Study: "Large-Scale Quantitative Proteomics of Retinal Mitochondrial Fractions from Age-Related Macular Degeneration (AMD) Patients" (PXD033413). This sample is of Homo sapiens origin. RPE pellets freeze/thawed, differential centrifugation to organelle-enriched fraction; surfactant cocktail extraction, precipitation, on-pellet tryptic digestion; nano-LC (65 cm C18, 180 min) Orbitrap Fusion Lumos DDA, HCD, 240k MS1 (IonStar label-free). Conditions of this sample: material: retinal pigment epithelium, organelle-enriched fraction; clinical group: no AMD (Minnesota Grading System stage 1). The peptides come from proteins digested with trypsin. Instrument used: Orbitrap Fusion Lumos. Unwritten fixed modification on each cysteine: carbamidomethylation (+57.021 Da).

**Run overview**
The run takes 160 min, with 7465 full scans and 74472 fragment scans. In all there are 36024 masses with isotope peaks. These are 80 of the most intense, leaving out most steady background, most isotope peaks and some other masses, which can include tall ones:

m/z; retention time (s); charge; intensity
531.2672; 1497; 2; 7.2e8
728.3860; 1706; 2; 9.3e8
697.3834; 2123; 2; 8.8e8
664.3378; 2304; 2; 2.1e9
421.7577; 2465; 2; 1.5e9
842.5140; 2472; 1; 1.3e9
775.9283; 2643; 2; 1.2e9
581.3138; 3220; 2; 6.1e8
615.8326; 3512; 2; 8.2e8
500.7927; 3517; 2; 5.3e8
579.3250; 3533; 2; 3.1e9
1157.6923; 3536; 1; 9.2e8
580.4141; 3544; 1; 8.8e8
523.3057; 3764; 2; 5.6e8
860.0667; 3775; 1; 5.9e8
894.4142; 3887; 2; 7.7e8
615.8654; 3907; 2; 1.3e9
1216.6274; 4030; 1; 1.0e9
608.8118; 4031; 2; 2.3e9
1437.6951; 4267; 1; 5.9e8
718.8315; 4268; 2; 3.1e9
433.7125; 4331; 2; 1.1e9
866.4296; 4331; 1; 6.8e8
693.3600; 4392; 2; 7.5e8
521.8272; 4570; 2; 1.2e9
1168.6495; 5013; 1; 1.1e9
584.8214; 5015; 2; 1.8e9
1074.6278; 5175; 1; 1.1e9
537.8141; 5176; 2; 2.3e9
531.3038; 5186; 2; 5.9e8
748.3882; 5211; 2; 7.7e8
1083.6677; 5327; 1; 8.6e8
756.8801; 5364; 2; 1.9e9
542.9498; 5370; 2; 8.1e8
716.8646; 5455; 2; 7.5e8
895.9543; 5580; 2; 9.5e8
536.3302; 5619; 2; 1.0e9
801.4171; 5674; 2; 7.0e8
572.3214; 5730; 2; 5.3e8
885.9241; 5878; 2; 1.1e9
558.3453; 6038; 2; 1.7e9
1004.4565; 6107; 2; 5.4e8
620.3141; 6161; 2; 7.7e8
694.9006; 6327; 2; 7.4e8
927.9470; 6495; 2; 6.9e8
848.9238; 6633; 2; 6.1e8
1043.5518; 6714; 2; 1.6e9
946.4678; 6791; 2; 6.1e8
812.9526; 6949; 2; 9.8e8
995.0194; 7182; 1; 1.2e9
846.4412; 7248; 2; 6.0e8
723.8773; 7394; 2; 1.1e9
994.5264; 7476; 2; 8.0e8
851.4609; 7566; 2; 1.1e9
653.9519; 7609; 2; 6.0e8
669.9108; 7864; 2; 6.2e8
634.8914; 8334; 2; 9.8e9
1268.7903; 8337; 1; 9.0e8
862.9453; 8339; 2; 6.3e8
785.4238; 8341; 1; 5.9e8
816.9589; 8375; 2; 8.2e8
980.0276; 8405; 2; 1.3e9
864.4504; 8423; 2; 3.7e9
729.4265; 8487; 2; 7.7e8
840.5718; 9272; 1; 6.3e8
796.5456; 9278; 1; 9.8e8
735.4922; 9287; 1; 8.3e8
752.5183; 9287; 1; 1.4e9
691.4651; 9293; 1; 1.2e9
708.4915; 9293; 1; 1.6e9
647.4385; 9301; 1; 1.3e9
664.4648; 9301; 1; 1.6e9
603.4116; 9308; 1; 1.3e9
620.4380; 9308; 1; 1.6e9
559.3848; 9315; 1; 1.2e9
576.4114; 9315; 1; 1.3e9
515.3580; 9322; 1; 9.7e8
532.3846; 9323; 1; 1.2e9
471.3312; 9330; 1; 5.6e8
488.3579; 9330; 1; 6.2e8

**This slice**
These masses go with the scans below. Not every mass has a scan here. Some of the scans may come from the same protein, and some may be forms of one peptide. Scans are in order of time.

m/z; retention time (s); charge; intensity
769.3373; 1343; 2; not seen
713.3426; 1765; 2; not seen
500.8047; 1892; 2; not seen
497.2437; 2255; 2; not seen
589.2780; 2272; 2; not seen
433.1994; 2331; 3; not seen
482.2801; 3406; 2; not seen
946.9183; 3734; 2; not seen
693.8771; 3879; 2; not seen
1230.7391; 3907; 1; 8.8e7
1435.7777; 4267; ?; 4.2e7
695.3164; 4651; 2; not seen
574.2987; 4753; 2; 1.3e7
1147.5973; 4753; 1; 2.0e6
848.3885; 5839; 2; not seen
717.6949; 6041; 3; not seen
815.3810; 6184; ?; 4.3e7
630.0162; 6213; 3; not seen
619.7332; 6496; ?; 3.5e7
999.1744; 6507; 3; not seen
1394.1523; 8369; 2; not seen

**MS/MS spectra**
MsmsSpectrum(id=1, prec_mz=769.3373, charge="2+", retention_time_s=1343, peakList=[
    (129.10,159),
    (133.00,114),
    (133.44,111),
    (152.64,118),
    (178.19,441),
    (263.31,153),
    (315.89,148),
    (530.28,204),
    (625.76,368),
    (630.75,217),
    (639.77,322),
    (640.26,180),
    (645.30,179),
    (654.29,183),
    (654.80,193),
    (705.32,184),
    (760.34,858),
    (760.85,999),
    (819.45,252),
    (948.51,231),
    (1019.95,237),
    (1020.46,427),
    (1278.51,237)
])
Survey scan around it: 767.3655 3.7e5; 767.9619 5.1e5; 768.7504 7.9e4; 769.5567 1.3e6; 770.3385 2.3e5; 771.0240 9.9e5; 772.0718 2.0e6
Peak labels:
530.28,y4
645.30,y5 +D
1020.46,y8 +SCK
654.29,y11++ +TGE
760.34,prec-H2O++
760.85,prec-H2O++ 13C
Candidates, best first:
- ETTGESCKDHFAR - good

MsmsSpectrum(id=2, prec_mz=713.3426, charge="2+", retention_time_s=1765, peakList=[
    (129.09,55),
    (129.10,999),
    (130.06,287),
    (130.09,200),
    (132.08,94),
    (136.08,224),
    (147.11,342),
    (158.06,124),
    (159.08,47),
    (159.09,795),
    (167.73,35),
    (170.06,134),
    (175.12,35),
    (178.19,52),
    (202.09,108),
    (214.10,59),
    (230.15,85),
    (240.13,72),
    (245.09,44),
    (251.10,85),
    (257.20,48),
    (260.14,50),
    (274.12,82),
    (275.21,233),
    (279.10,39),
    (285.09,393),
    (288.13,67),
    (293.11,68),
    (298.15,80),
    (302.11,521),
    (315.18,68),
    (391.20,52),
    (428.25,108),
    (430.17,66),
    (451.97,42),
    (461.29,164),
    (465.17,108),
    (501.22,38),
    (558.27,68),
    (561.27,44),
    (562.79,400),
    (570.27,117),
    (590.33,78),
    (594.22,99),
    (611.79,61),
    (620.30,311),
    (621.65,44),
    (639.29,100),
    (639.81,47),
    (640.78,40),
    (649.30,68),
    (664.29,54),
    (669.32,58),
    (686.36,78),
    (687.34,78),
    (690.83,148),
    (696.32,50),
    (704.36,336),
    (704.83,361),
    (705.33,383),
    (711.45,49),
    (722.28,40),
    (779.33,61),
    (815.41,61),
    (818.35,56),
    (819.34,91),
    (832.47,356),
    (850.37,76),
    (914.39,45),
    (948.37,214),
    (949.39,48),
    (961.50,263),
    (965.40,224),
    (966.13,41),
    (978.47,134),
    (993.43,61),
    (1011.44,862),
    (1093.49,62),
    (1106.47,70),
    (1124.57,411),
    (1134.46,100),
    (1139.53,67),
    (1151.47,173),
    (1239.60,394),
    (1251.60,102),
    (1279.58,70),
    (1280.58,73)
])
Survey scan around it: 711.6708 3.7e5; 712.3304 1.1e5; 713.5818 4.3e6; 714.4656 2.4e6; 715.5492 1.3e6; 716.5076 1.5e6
Peak labels:
147.11,y1 +K
275.21,y2 +K
461.29,y3 +W
590.33,y4 +E
704.36,y5 +N
832.47,y6 +K
961.50,y7 +E
1124.57,y8 +Y
562.79,y8++
1239.60,y9 +D
620.30,y9++
302.11,b2 +WD
465.17,b3 +Y
594.22,b4 +E
965.40,b7 +KNE
1151.47,b8 +W
1279.58,b9 +K
129.10,y1-H2O
130.09,y1-NH3
257.20,y2-H2O
686.36,y5-H2O
687.34,y5-NH3
611.79,y9-NH3++
818.35,b6-H2O
819.34,b6-NH3
948.37,b7-NH3
1134.46,b8-NH3
274.12,a2
704.83,prec-NH3++
251.10,internal DY-CO
279.10,internal DY
293.11,internal YE
315.18,internal WK
430.17,internal NEW
558.27,internal KNEW
136.08,imm. Y
159.09,imm. W
705.33,prec-NH3++ 13C
1280.58,b9 13C
Candidates, best first:
- WDYEKNEWKK - firm

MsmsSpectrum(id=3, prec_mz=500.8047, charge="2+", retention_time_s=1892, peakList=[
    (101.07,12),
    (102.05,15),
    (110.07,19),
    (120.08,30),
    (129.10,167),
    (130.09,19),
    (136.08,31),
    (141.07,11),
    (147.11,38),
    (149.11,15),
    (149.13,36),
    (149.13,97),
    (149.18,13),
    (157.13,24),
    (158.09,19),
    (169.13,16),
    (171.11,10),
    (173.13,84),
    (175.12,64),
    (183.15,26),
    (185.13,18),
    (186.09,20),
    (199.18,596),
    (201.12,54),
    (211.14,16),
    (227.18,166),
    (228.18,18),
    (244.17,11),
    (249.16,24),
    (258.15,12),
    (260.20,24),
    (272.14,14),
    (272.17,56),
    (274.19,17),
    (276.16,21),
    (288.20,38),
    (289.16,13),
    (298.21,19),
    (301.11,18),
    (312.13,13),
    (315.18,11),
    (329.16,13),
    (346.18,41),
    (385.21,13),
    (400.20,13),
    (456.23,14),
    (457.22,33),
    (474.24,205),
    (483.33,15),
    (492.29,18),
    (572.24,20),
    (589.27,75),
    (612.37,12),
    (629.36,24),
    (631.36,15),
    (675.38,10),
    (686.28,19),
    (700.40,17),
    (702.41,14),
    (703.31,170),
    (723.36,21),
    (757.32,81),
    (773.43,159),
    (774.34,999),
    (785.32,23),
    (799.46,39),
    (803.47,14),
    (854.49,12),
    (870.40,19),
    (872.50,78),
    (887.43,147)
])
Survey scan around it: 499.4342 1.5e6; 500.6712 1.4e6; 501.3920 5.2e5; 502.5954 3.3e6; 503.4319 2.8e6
Peak labels:
147.11,y1 +K
276.16,y2 +E
631.36,y5 +LEI
702.41,y6 +A
773.43,y7 +A
872.50,y8 +V
483.33,b5
612.37,b6 +E
854.49,b8 +IE
129.10,y1-H2O
130.09,y1-NH3
258.15,y2-H2O
211.14,b2-NH3
492.29,prec-NH3++
102.05,imm. E
Candidates, best first:
- KVAALEIEK - good

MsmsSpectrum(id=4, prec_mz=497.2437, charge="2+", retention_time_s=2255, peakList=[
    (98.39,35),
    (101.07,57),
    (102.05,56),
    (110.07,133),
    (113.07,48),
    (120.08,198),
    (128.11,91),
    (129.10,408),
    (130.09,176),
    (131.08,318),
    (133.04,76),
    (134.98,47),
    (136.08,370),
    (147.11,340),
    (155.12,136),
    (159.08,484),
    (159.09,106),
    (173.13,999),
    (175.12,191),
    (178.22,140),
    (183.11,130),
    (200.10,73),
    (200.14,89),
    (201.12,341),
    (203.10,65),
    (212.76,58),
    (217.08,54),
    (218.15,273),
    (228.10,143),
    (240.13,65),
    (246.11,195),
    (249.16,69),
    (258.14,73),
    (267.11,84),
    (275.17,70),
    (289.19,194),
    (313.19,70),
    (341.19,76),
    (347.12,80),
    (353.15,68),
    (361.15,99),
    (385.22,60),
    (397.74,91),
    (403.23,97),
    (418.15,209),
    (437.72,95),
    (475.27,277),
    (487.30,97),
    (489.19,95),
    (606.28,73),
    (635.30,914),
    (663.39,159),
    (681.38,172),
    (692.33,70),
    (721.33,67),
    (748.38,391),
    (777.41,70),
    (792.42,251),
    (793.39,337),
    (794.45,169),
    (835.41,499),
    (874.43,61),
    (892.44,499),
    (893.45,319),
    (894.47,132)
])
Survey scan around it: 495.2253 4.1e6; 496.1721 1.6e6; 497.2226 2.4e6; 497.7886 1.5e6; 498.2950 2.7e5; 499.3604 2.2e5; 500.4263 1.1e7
Peak labels:
147.11,y1 +K
218.15,y2 +A
289.19,y3 +A
475.27,y4 +W
635.30,y5 +C
748.38,y6 +I
835.41,y7 +S
892.44,y8 +G
159.08,b2 +TG
246.11,b3 +S
129.10,y1-H2O
130.09,y1-NH3
200.14,y2-H2O
201.12,y2-NH3
874.43,y8-H2O
437.72,y8-H2O++
228.10,b3-H2O
131.08,a2
240.13,internal GSI-H2O
258.14,internal GSI
347.12,internal CW
361.15,internal SIC
418.15,internal CWA
489.19,internal CWAA
133.04,imm. C(cam)
159.09,imm. W
Candidates, best first:
- TGSICWAAK - firm

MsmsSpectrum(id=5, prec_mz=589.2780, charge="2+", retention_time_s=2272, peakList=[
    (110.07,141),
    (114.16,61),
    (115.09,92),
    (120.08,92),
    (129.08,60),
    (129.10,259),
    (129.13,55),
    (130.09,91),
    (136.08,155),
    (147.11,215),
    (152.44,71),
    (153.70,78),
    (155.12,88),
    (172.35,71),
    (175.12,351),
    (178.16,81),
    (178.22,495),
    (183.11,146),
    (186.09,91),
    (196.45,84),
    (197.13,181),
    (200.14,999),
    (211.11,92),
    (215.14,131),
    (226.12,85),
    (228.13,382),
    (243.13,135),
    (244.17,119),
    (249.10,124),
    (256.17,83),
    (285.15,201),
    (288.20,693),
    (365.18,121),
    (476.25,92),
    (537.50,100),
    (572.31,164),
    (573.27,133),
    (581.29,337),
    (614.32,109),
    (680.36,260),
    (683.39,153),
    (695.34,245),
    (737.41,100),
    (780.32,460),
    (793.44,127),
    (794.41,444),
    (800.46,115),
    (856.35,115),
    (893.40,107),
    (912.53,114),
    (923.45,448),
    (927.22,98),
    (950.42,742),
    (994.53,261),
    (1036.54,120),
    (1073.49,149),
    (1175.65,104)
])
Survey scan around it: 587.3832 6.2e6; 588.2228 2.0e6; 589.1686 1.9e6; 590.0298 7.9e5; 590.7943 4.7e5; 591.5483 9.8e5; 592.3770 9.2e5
Peak labels:
147.11,y1 +K
365.18,y3 +MS
780.32,y7
893.40,y8 +I
950.42,y9 +G
228.13,b2 +NL
285.15,b3 +G
129.10,y1-H2O
130.09,y1-NH3
211.11,b2-NH3
200.14,a2
Candidates, best first:
- NLGINGEDMSK - firm

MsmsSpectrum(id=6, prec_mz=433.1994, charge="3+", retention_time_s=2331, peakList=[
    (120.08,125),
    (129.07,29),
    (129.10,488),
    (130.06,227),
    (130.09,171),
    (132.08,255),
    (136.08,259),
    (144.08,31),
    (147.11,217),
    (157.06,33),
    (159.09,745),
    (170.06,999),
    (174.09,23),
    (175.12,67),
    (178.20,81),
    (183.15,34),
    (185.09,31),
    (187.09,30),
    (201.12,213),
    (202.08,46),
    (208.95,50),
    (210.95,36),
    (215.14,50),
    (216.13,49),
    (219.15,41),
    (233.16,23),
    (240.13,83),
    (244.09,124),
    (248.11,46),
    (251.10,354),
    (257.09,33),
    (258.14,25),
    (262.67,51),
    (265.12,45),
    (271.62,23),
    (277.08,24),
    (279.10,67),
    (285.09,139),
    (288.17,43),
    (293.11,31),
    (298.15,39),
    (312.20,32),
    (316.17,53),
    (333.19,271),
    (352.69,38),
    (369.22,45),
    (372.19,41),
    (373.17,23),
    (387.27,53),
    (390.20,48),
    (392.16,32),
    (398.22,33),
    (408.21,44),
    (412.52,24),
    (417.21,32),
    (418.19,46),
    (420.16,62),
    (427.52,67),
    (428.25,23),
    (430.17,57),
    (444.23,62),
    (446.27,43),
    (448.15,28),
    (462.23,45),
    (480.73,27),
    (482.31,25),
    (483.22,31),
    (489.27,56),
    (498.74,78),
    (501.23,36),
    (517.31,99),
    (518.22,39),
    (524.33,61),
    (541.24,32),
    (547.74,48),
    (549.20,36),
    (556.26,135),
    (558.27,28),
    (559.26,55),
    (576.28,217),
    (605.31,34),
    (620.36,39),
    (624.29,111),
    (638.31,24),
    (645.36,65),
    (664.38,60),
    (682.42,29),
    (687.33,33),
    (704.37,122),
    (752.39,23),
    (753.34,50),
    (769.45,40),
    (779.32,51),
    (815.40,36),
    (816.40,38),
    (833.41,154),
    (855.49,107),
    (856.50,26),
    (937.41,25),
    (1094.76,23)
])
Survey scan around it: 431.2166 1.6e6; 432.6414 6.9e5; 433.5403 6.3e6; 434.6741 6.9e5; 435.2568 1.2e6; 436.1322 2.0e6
Relative to scan 2, the neutral mass is about 128.09 Da lighter. Recurring here: scan 2's y1. Moved by the same mass: that scan's y3 to 333.19 (y2 here), y4 to 462.23 (y3 here), y5 to 576.28 (y4 here), y6 to 704.37 (y5 here), y7 to 833.41 (y6 here).
Peak labels:
147.11,y1 +K
333.19,y2 +W
462.23,y3 +E
576.28,y4 +N
704.37,y5 +K
352.69,y5++
833.41,y6 +E
417.21,y6++
498.74,y7++ +Y
556.26,y8++ +D
129.10,y1-H2O
130.09,y1-NH3
316.17,y2-NH3
444.23,y3-H2O
558.27,y4-H2O
559.26,y4-NH3
815.40,y6-H2O
408.21,y6-H2O++
547.74,y8-NH3++
427.52,prec-NH3+++
430.17,internal NEW
501.23,internal EKNE
136.08,imm. Y
159.09,imm. W
Candidates, best first:
- WDYEKNEWK - firm

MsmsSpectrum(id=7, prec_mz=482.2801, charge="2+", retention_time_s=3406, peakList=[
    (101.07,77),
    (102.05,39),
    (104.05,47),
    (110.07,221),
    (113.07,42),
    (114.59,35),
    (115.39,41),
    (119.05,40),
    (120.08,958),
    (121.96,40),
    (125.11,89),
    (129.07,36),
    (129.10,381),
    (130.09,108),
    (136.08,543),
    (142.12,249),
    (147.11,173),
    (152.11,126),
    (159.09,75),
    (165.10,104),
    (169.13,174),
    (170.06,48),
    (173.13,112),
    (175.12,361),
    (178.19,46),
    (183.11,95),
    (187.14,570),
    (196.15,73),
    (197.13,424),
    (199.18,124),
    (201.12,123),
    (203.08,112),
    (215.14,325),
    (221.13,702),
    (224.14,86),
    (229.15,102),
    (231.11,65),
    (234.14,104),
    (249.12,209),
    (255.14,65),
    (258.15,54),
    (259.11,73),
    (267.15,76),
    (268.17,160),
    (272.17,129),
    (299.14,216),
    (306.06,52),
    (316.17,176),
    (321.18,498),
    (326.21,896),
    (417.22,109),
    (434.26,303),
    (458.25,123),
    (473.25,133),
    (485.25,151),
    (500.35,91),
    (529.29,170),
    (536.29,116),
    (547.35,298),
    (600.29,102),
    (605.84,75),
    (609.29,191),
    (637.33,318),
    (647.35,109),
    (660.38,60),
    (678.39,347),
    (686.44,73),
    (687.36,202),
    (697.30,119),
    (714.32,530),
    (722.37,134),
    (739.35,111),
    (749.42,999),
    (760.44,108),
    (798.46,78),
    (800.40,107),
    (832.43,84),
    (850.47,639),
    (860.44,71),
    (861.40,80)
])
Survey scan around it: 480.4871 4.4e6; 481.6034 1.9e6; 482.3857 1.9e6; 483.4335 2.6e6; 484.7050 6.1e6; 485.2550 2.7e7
Peak labels:
147.11,y1 +K
234.14,y2 +S
321.18,y3 +S
434.26,y4 +I
547.35,y5 +L
678.39,y6 +M
749.42,y7 +A
850.47,y8 +T
215.14,b2 +LT
417.22,b4 +AM
129.10,y1-H2O
130.09,y1-NH3
197.13,b2-H2O
268.17,b3-H2O
187.14,a2
316.17,internal AML
104.05,imm. M
Candidates, best first:
- LTAMLISSK - firm

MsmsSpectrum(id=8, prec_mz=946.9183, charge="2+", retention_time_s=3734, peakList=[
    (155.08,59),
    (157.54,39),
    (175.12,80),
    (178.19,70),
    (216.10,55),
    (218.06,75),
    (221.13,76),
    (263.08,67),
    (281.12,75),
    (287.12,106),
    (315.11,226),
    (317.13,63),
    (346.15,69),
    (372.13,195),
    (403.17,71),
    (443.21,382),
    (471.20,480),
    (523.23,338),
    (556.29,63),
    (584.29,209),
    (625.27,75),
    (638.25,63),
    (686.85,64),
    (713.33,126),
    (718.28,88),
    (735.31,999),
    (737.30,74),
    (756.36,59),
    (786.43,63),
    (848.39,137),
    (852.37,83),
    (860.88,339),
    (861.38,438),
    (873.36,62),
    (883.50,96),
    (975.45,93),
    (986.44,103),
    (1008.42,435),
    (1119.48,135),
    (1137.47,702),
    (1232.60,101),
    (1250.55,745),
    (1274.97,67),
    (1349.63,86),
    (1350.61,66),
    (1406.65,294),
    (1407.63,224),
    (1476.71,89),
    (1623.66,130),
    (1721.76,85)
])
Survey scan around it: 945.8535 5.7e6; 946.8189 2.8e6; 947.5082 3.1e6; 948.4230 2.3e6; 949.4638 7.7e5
Peak labels:
175.12,y1 +R
523.23,y4 +CTS
638.25,y5 +D
735.31,y6 +P
848.39,y7 +I
1008.42,y8 +C
1137.47,y9 +E
1250.55,y10 +I
1349.63,y11 +V
1406.65,y12 +G
1623.66,y14 +GC
860.88,y15++ +P
756.36,b8
718.28,y6-NH3
1119.48,y9-H2O
852.37,y15-NH3++
155.08,b2-H2O
625.27,b7-H2O
218.06,internal GC
315.11,internal PGC
317.13,internal CGV
372.13,internal PGCG
403.17,internal IEC
471.20,internal PGCGV
584.29,internal PGCGVI
861.38,y15++ 13C
Candidates, best first:
- TAPGCGVIECIPDCTSR - firm

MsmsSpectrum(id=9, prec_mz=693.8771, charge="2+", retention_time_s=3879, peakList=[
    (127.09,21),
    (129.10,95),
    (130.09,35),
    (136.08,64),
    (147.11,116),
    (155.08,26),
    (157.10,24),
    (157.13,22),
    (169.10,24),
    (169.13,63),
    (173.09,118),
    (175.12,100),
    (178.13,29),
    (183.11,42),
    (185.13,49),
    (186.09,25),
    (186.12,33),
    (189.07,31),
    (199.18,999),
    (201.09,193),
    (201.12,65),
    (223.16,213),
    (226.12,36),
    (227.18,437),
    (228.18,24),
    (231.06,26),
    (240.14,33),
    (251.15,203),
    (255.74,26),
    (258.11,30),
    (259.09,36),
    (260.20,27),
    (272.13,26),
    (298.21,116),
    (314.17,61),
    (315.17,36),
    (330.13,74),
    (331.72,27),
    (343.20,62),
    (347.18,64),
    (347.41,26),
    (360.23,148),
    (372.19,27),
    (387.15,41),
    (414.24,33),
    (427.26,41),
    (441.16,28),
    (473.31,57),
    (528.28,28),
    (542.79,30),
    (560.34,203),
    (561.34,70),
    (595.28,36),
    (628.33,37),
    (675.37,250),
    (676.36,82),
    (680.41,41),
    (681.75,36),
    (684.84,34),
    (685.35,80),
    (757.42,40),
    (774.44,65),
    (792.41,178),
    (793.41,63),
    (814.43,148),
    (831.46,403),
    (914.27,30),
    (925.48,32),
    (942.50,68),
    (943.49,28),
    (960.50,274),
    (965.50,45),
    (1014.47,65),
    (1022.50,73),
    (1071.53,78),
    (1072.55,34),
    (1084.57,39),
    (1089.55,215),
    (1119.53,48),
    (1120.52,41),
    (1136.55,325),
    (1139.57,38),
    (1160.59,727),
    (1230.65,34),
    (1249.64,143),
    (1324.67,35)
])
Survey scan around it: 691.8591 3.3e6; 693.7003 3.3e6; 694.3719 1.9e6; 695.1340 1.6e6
Peak labels:
147.11,y1 +K
360.23,y3 +NV
473.31,y4 +L
560.34,y5 +S
675.37,y6 +D
774.44,y7 +V
831.46,y8 +G
960.50,y9 +E
1089.55,y10 +E
1160.59,y11 +A
227.18,b2 +LI
298.21,b3 +A
427.26,b4 +E
129.10,y1-H2O
130.09,y1-NH3
343.20,y3-NH3
757.42,y7-NH3
814.43,y8-NH3
942.50,y9-H2O
1071.53,y10-H2O
628.33,y12-H2O++
199.18,a2
157.10,internal GV
157.13,internal IA-CO
173.09,internal AE-CO
183.11,internal SL-H2O
185.13,internal IA
201.09,internal AE
201.12,internal SL
259.09,internal EE
272.13,internal GVD
314.17,internal IAE
315.17,internal SLN
330.13,internal AEE
387.15,internal AEEG
414.24,internal SLNV
Candidates, best first:
- LIAEEGVDSLNVK - firm

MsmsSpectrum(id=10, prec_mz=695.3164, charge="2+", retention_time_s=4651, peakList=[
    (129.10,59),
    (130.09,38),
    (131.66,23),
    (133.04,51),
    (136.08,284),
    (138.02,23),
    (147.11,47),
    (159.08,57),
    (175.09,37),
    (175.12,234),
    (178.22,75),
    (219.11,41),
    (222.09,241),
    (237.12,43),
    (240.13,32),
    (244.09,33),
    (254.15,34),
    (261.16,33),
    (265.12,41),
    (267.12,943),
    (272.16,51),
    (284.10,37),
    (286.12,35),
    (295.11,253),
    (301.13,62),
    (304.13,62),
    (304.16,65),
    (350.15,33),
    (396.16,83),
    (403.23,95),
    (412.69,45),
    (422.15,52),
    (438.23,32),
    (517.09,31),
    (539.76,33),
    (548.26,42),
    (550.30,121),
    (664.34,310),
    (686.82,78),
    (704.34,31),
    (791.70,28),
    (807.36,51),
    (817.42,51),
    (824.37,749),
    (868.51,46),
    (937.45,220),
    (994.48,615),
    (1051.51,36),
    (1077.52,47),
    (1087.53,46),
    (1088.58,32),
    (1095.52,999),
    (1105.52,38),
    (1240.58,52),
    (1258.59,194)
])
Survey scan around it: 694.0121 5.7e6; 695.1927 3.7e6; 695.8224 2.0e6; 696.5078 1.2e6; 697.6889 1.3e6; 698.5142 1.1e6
Peak labels:
175.12,y1 +R
304.16,y2 +E
403.23,y3 +V
550.30,y4 +F
664.34,y5 +N
824.37,y6 +C
412.69,y6++
937.45,y7 +L
994.48,y8 +G
1095.52,y9 +T
548.26,y9++
1258.59,y10 +Y
295.11,b2 +MY
396.16,b3 +T
1077.52,y9-H2O
1240.58,y10-H2O
267.12,a2
159.08,internal TG
237.12,internal YT-CO
254.15,internal TGL-H2O
265.12,internal YT
272.16,internal TGL
422.15,internal CNF
133.04,imm. C(cam)
136.08,imm. Y
Candidates, best first:
- MYTGLCNFVER - firm

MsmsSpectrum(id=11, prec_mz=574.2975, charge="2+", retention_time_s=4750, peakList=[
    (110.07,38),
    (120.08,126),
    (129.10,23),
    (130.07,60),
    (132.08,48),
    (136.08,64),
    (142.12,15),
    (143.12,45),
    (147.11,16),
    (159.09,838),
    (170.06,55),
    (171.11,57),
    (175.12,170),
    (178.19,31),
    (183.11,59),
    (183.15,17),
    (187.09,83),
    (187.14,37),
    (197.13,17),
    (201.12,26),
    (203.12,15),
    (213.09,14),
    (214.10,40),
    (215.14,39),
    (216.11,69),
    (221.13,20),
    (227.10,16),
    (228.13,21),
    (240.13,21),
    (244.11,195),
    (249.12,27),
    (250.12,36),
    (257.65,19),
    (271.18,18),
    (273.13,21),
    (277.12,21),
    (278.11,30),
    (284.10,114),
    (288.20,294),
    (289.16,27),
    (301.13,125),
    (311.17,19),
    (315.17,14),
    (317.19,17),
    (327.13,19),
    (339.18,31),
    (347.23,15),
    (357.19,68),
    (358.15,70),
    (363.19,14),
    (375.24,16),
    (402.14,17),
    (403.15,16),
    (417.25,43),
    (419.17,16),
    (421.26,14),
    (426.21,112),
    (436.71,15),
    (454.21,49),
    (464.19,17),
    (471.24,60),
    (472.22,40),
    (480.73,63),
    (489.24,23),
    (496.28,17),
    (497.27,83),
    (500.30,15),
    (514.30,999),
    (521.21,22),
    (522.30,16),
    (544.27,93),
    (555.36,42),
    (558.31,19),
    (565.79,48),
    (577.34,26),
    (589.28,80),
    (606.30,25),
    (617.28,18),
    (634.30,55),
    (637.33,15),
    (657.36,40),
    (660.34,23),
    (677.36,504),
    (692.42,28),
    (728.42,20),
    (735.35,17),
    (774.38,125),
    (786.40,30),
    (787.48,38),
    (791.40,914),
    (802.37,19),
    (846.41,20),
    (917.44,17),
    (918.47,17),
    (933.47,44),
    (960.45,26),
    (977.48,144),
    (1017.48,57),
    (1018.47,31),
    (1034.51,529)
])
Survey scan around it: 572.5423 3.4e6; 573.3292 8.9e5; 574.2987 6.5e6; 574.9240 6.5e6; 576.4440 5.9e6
Peak labels:
175.12,y1 +R
288.20,y2 +I
417.25,y3 +E
514.30,y4 +P
257.65,y4++
677.36,y5 +Y
339.18,y5++
791.40,y6 +N
977.48,y7 +W
489.24,y7++
1034.51,y8 +G
171.11,b2 +LG
357.19,b3 +W
471.24,b4 +N
634.30,b5 +Y
271.18,y2-NH3
497.27,y4-NH3
774.38,y6-NH3
960.45,y7-NH3
480.73,y7-NH3++
1017.48,y8-NH3
454.21,b4-NH3
143.12,a2
606.30,a5
565.79,prec-NH3++
216.11,internal GW-CO
227.10,internal PE
244.11,internal GW
250.12,internal NY-CO
273.13,internal WN-CO
278.11,internal NY
301.13,internal WN
358.15,internal GWN
464.19,internal WNY
521.21,internal GWNY
136.08,imm. Y
159.09,imm. W
Candidates, best first:
- LGWNYPEIR - firm

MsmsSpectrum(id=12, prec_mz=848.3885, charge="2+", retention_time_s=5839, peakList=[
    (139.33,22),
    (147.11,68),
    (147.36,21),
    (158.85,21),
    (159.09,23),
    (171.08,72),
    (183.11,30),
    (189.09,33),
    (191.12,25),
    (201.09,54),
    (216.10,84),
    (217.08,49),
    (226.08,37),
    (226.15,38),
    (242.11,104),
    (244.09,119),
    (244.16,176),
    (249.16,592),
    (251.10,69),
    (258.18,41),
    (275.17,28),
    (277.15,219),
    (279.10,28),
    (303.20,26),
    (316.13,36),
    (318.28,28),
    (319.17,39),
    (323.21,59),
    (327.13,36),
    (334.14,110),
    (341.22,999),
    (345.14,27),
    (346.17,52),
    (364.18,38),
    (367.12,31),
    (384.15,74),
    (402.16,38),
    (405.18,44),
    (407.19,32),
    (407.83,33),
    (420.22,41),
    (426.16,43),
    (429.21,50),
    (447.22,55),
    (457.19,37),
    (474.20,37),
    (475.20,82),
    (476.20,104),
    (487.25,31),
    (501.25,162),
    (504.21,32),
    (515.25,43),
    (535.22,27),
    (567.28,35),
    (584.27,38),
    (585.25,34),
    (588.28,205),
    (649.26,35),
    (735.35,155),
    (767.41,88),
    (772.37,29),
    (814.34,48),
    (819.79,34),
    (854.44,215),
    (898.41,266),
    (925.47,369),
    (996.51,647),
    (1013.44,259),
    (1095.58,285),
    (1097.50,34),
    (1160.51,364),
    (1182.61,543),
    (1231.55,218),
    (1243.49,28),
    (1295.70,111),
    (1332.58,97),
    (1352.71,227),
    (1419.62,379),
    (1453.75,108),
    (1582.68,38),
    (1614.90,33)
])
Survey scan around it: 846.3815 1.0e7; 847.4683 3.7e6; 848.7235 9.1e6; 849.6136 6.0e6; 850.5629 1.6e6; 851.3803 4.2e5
Peak labels:
147.11,y1 +K
244.16,y2 +P
341.22,y3 +P
501.25,y4 +C
588.28,y5 +S
735.35,y6 +F
898.41,y7 +Y
1013.44,y8 +D
1160.51,y9 +F
1231.55,y10 +A
1332.58,y11 +T
1419.62,y12 +S
1582.68,y13 +Y
277.15,b2 +IY
364.18,b3 +S
226.15,y2-H2O
323.21,y3-H2O
346.17,b3-H2O
447.22,b4-H2O
249.16,a2
171.08,internal ST-H2O
189.09,internal ST
251.10,internal YS
279.10,internal DY
334.14,internal AFD
407.19,internal STAF
426.16,internal FDY
Candidates, best first:
- IYSTAFDYFSCPPK - firm
Another precursor seems to contribute: NETGLSVAASSLFTSGR/2 at m/z 848.93, with b2 244.09, y3 319.17, b3 345.14, b4 402.16, y4 420.22, b5 515.25, y5 567.28, y7 767.41, y8 854.44, y9 925.47, y10 996.51, y11 1095.58, y12 1182.61, y13 1295.70, y14 1352.71

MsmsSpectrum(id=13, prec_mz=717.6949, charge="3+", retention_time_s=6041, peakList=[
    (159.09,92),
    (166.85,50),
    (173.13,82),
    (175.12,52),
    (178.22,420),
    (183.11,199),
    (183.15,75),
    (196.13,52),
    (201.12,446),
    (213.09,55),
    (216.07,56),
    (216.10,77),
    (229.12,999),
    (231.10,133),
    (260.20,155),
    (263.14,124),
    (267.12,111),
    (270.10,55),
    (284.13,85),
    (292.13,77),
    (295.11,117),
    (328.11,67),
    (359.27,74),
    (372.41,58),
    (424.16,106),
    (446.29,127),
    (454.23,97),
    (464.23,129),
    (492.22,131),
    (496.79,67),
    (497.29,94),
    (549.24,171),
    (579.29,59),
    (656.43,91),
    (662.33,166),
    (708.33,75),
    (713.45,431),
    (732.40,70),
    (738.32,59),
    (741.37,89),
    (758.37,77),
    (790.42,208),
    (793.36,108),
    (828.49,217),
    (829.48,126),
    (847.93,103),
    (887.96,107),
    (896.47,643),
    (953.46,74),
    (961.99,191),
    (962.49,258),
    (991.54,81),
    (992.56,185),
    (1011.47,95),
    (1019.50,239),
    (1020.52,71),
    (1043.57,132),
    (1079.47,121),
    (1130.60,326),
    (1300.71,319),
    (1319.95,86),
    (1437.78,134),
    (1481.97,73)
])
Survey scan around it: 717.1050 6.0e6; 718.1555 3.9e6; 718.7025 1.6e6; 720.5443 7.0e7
Peak labels:
260.20,y2 +LK
359.27,y3 +V
446.29,y4 +S
656.43,y6 +PL
713.45,y7 +G
828.49,y8 +D
1043.57,y10 +SQ
1130.60,y11 +S
1300.71,y13 +GI
1437.78,y14 +H
790.42,y16++ +AA
847.93,y17++ +D
896.47,y18++ +P
961.99,y19++ +M
1019.50,y20++ +D
229.12,b2 +ID
887.96,y18-NH3++
201.12,a2
213.09,internal PD
216.10,internal SQ
284.13,internal PDA
492.22,internal PDAAH
549.24,internal PDAAHG
962.49,y19++ 13C
Candidates, best first:
- IDMPDAAHGISSQDGPLSVLK - firm

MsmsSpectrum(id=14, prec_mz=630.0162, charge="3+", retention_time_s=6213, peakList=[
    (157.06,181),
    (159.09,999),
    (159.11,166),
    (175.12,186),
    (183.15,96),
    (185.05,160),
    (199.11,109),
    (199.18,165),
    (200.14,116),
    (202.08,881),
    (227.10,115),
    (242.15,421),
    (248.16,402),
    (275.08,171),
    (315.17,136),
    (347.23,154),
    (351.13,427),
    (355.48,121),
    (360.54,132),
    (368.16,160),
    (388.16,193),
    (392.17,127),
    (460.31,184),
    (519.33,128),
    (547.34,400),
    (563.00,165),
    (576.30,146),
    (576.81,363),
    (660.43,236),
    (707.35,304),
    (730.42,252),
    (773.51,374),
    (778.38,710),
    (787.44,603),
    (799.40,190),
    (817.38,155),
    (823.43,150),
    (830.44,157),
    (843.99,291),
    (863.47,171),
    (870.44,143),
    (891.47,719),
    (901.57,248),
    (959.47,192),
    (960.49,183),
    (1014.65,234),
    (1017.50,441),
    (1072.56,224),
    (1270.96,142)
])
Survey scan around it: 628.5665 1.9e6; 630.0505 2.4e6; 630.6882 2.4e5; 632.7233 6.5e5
Peak labels:
248.16,y2 +TK
347.23,y3 +V
460.31,y4 +L
547.34,y5 +S
660.43,y6 +L
773.51,y7 +L
901.57,y8 +Q
1014.65,y9 +L
730.42,y13++
787.44,y14++ +N
843.99,y15++ +L
202.08,b2 +SN
315.17,b3 +L
185.05,b2-NH3
Candidates, best first:
- SNLNDSDKLQLLSLVTK - firm

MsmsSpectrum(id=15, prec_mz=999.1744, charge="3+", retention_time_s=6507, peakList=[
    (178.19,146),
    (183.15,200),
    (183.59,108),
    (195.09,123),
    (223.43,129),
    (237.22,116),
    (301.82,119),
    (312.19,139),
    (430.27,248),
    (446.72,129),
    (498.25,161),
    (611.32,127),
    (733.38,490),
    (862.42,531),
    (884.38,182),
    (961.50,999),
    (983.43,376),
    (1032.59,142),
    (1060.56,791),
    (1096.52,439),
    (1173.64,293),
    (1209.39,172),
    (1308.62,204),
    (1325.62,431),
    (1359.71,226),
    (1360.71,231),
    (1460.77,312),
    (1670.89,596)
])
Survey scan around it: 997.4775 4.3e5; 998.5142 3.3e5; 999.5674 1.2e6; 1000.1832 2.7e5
Peak labels:
430.27,y4
733.38,y7 +SSE
862.42,y8 +E
961.50,y9 +V
1060.56,y10 +V
1173.64,y11 +L
1359.71,y13 +GE
1460.77,y14 +T
1670.89,y16 +PL
195.09,b2 +GH
884.38,b8
983.43,b9 +V
1096.52,b10 +I
1325.62,b12 +TQ
1308.62,b12-NH3
312.19,internal PLT
498.25,internal PLTGE
1360.71,y13 13C
Candidates, best first:
- GHLNSTNCVITQPLTGELVVESSEAAIR - good

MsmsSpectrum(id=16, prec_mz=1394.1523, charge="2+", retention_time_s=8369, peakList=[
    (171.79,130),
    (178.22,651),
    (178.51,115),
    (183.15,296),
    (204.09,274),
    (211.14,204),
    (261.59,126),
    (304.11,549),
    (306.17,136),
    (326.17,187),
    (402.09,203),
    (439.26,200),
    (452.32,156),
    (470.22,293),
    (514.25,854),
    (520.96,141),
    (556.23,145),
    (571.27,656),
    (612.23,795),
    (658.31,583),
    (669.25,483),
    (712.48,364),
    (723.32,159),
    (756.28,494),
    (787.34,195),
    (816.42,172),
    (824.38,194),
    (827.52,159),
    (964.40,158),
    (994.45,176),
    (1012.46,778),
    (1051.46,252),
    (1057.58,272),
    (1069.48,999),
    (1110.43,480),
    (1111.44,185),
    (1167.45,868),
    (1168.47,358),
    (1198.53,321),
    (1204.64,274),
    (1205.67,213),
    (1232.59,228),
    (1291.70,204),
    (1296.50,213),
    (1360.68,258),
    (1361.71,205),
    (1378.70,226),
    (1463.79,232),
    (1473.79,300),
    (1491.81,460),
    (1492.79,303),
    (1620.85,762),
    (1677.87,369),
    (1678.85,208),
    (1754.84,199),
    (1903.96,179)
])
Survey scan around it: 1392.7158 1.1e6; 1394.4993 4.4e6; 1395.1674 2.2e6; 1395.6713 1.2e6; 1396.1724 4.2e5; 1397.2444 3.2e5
Peak labels:
402.09,y3 +DS(ph)T
612.23,y5 +PI
669.25,y6 +G
756.28,y7 +S
1110.43,y11
1167.45,y12 +G
1296.50,y13 +E
712.48,b6
827.52,b7 +D
1057.58,b9 +TE
1204.64,b10 +F
1291.70,b11 +S
1378.70,b12 +S
1491.81,b13 +I
1620.85,b14 +E
1677.87,b15 +G
304.11,y3-H3PO4
514.25,y5-H3PO4
571.27,y6-H3PO4
658.31,y7-H3PO4
787.34,y8-H3PO4
1012.46,y11-H3PO4
1069.48,y12-H3PO4
1198.53,y13-H3PO4
1361.71,b12-NH3
1473.79,b13-H2O
183.15,internal PL-CO
211.14,internal PL
439.26,internal PLID
452.32,internal LKPL
Candidates, best first:
- FLKPLIDTEFSSIEGPGAESGPIDS(ph)T - tentative
- FLKPLIDTEFSSIEGPGAESGPIDST(ph) - tentative
Same sequence; the site is what is uncertain.

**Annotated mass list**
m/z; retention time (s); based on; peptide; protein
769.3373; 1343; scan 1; ETTGESCKDHFAR; HYCC1
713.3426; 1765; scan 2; WDYEKNEWKK; COX4I1
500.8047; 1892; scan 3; KVAALEIEK; VAC14
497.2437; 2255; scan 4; TGSICWAAK; STT3A
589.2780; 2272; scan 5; NLGINGEDMSK; UGGT2
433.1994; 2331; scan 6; WDYEKNEWK; COX4I1
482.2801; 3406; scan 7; LTAMLISSK; PI4KA
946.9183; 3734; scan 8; TAPGCGVIECIPDCTSR; PI4KA (or a close relative)
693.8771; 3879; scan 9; LIAEEGVDSLNVK; LETM1
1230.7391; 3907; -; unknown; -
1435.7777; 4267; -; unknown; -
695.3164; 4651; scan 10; MYTGLCNFVER; TIMP3
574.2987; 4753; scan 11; LGWNYPEIR; CNGA1
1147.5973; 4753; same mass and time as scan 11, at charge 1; LGWNYPEIR; CNGA1
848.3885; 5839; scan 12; IYSTAFDYFSCPPK; PI4KA (or a close relative)
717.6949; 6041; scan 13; IDMPDAAHGISSQDGPLSVLK; GSDME
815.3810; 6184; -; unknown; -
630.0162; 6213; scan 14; SNLNDSDKLQLLSLVTK; GSDME
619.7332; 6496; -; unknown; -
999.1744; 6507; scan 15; GHLNSTNCVITQPLTGELVVESSEAAIR; VPS26C
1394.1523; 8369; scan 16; FLKPLIDTEFSSIEGPGAESGPIDS(ph)T (site uncertain); CNGA1

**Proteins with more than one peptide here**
- Scans 2 and 6: 2 peptides of Cytochrome c oxidase subunit 4 isoform 1, mitochondrial (COX4I1, P13073). These scans cover residues 160-169 of its 169 residues.
- Scans 7, 8 and 12: 3 peptides of Phosphatidylinositol 4-kinase alpha (PI4KA, P42356). These scans cover residues 1196-1204, 1378-1391 and 1889-1905 of its 2102 residues. 2 of the peptides could also come from a close relative.
- Scans 11 and 16: 2 peptides of Cyclic nucleotide-gated channel alpha-1 (CNGA1, P29973). These scans cover residues 259-267 and 661-686 of its 686 residues.
- Scans 13 and 14: 2 peptides of Gasdermin-E (GSDME, O60443). These scans cover residues 23-39 and 266-286 of its 496 residues.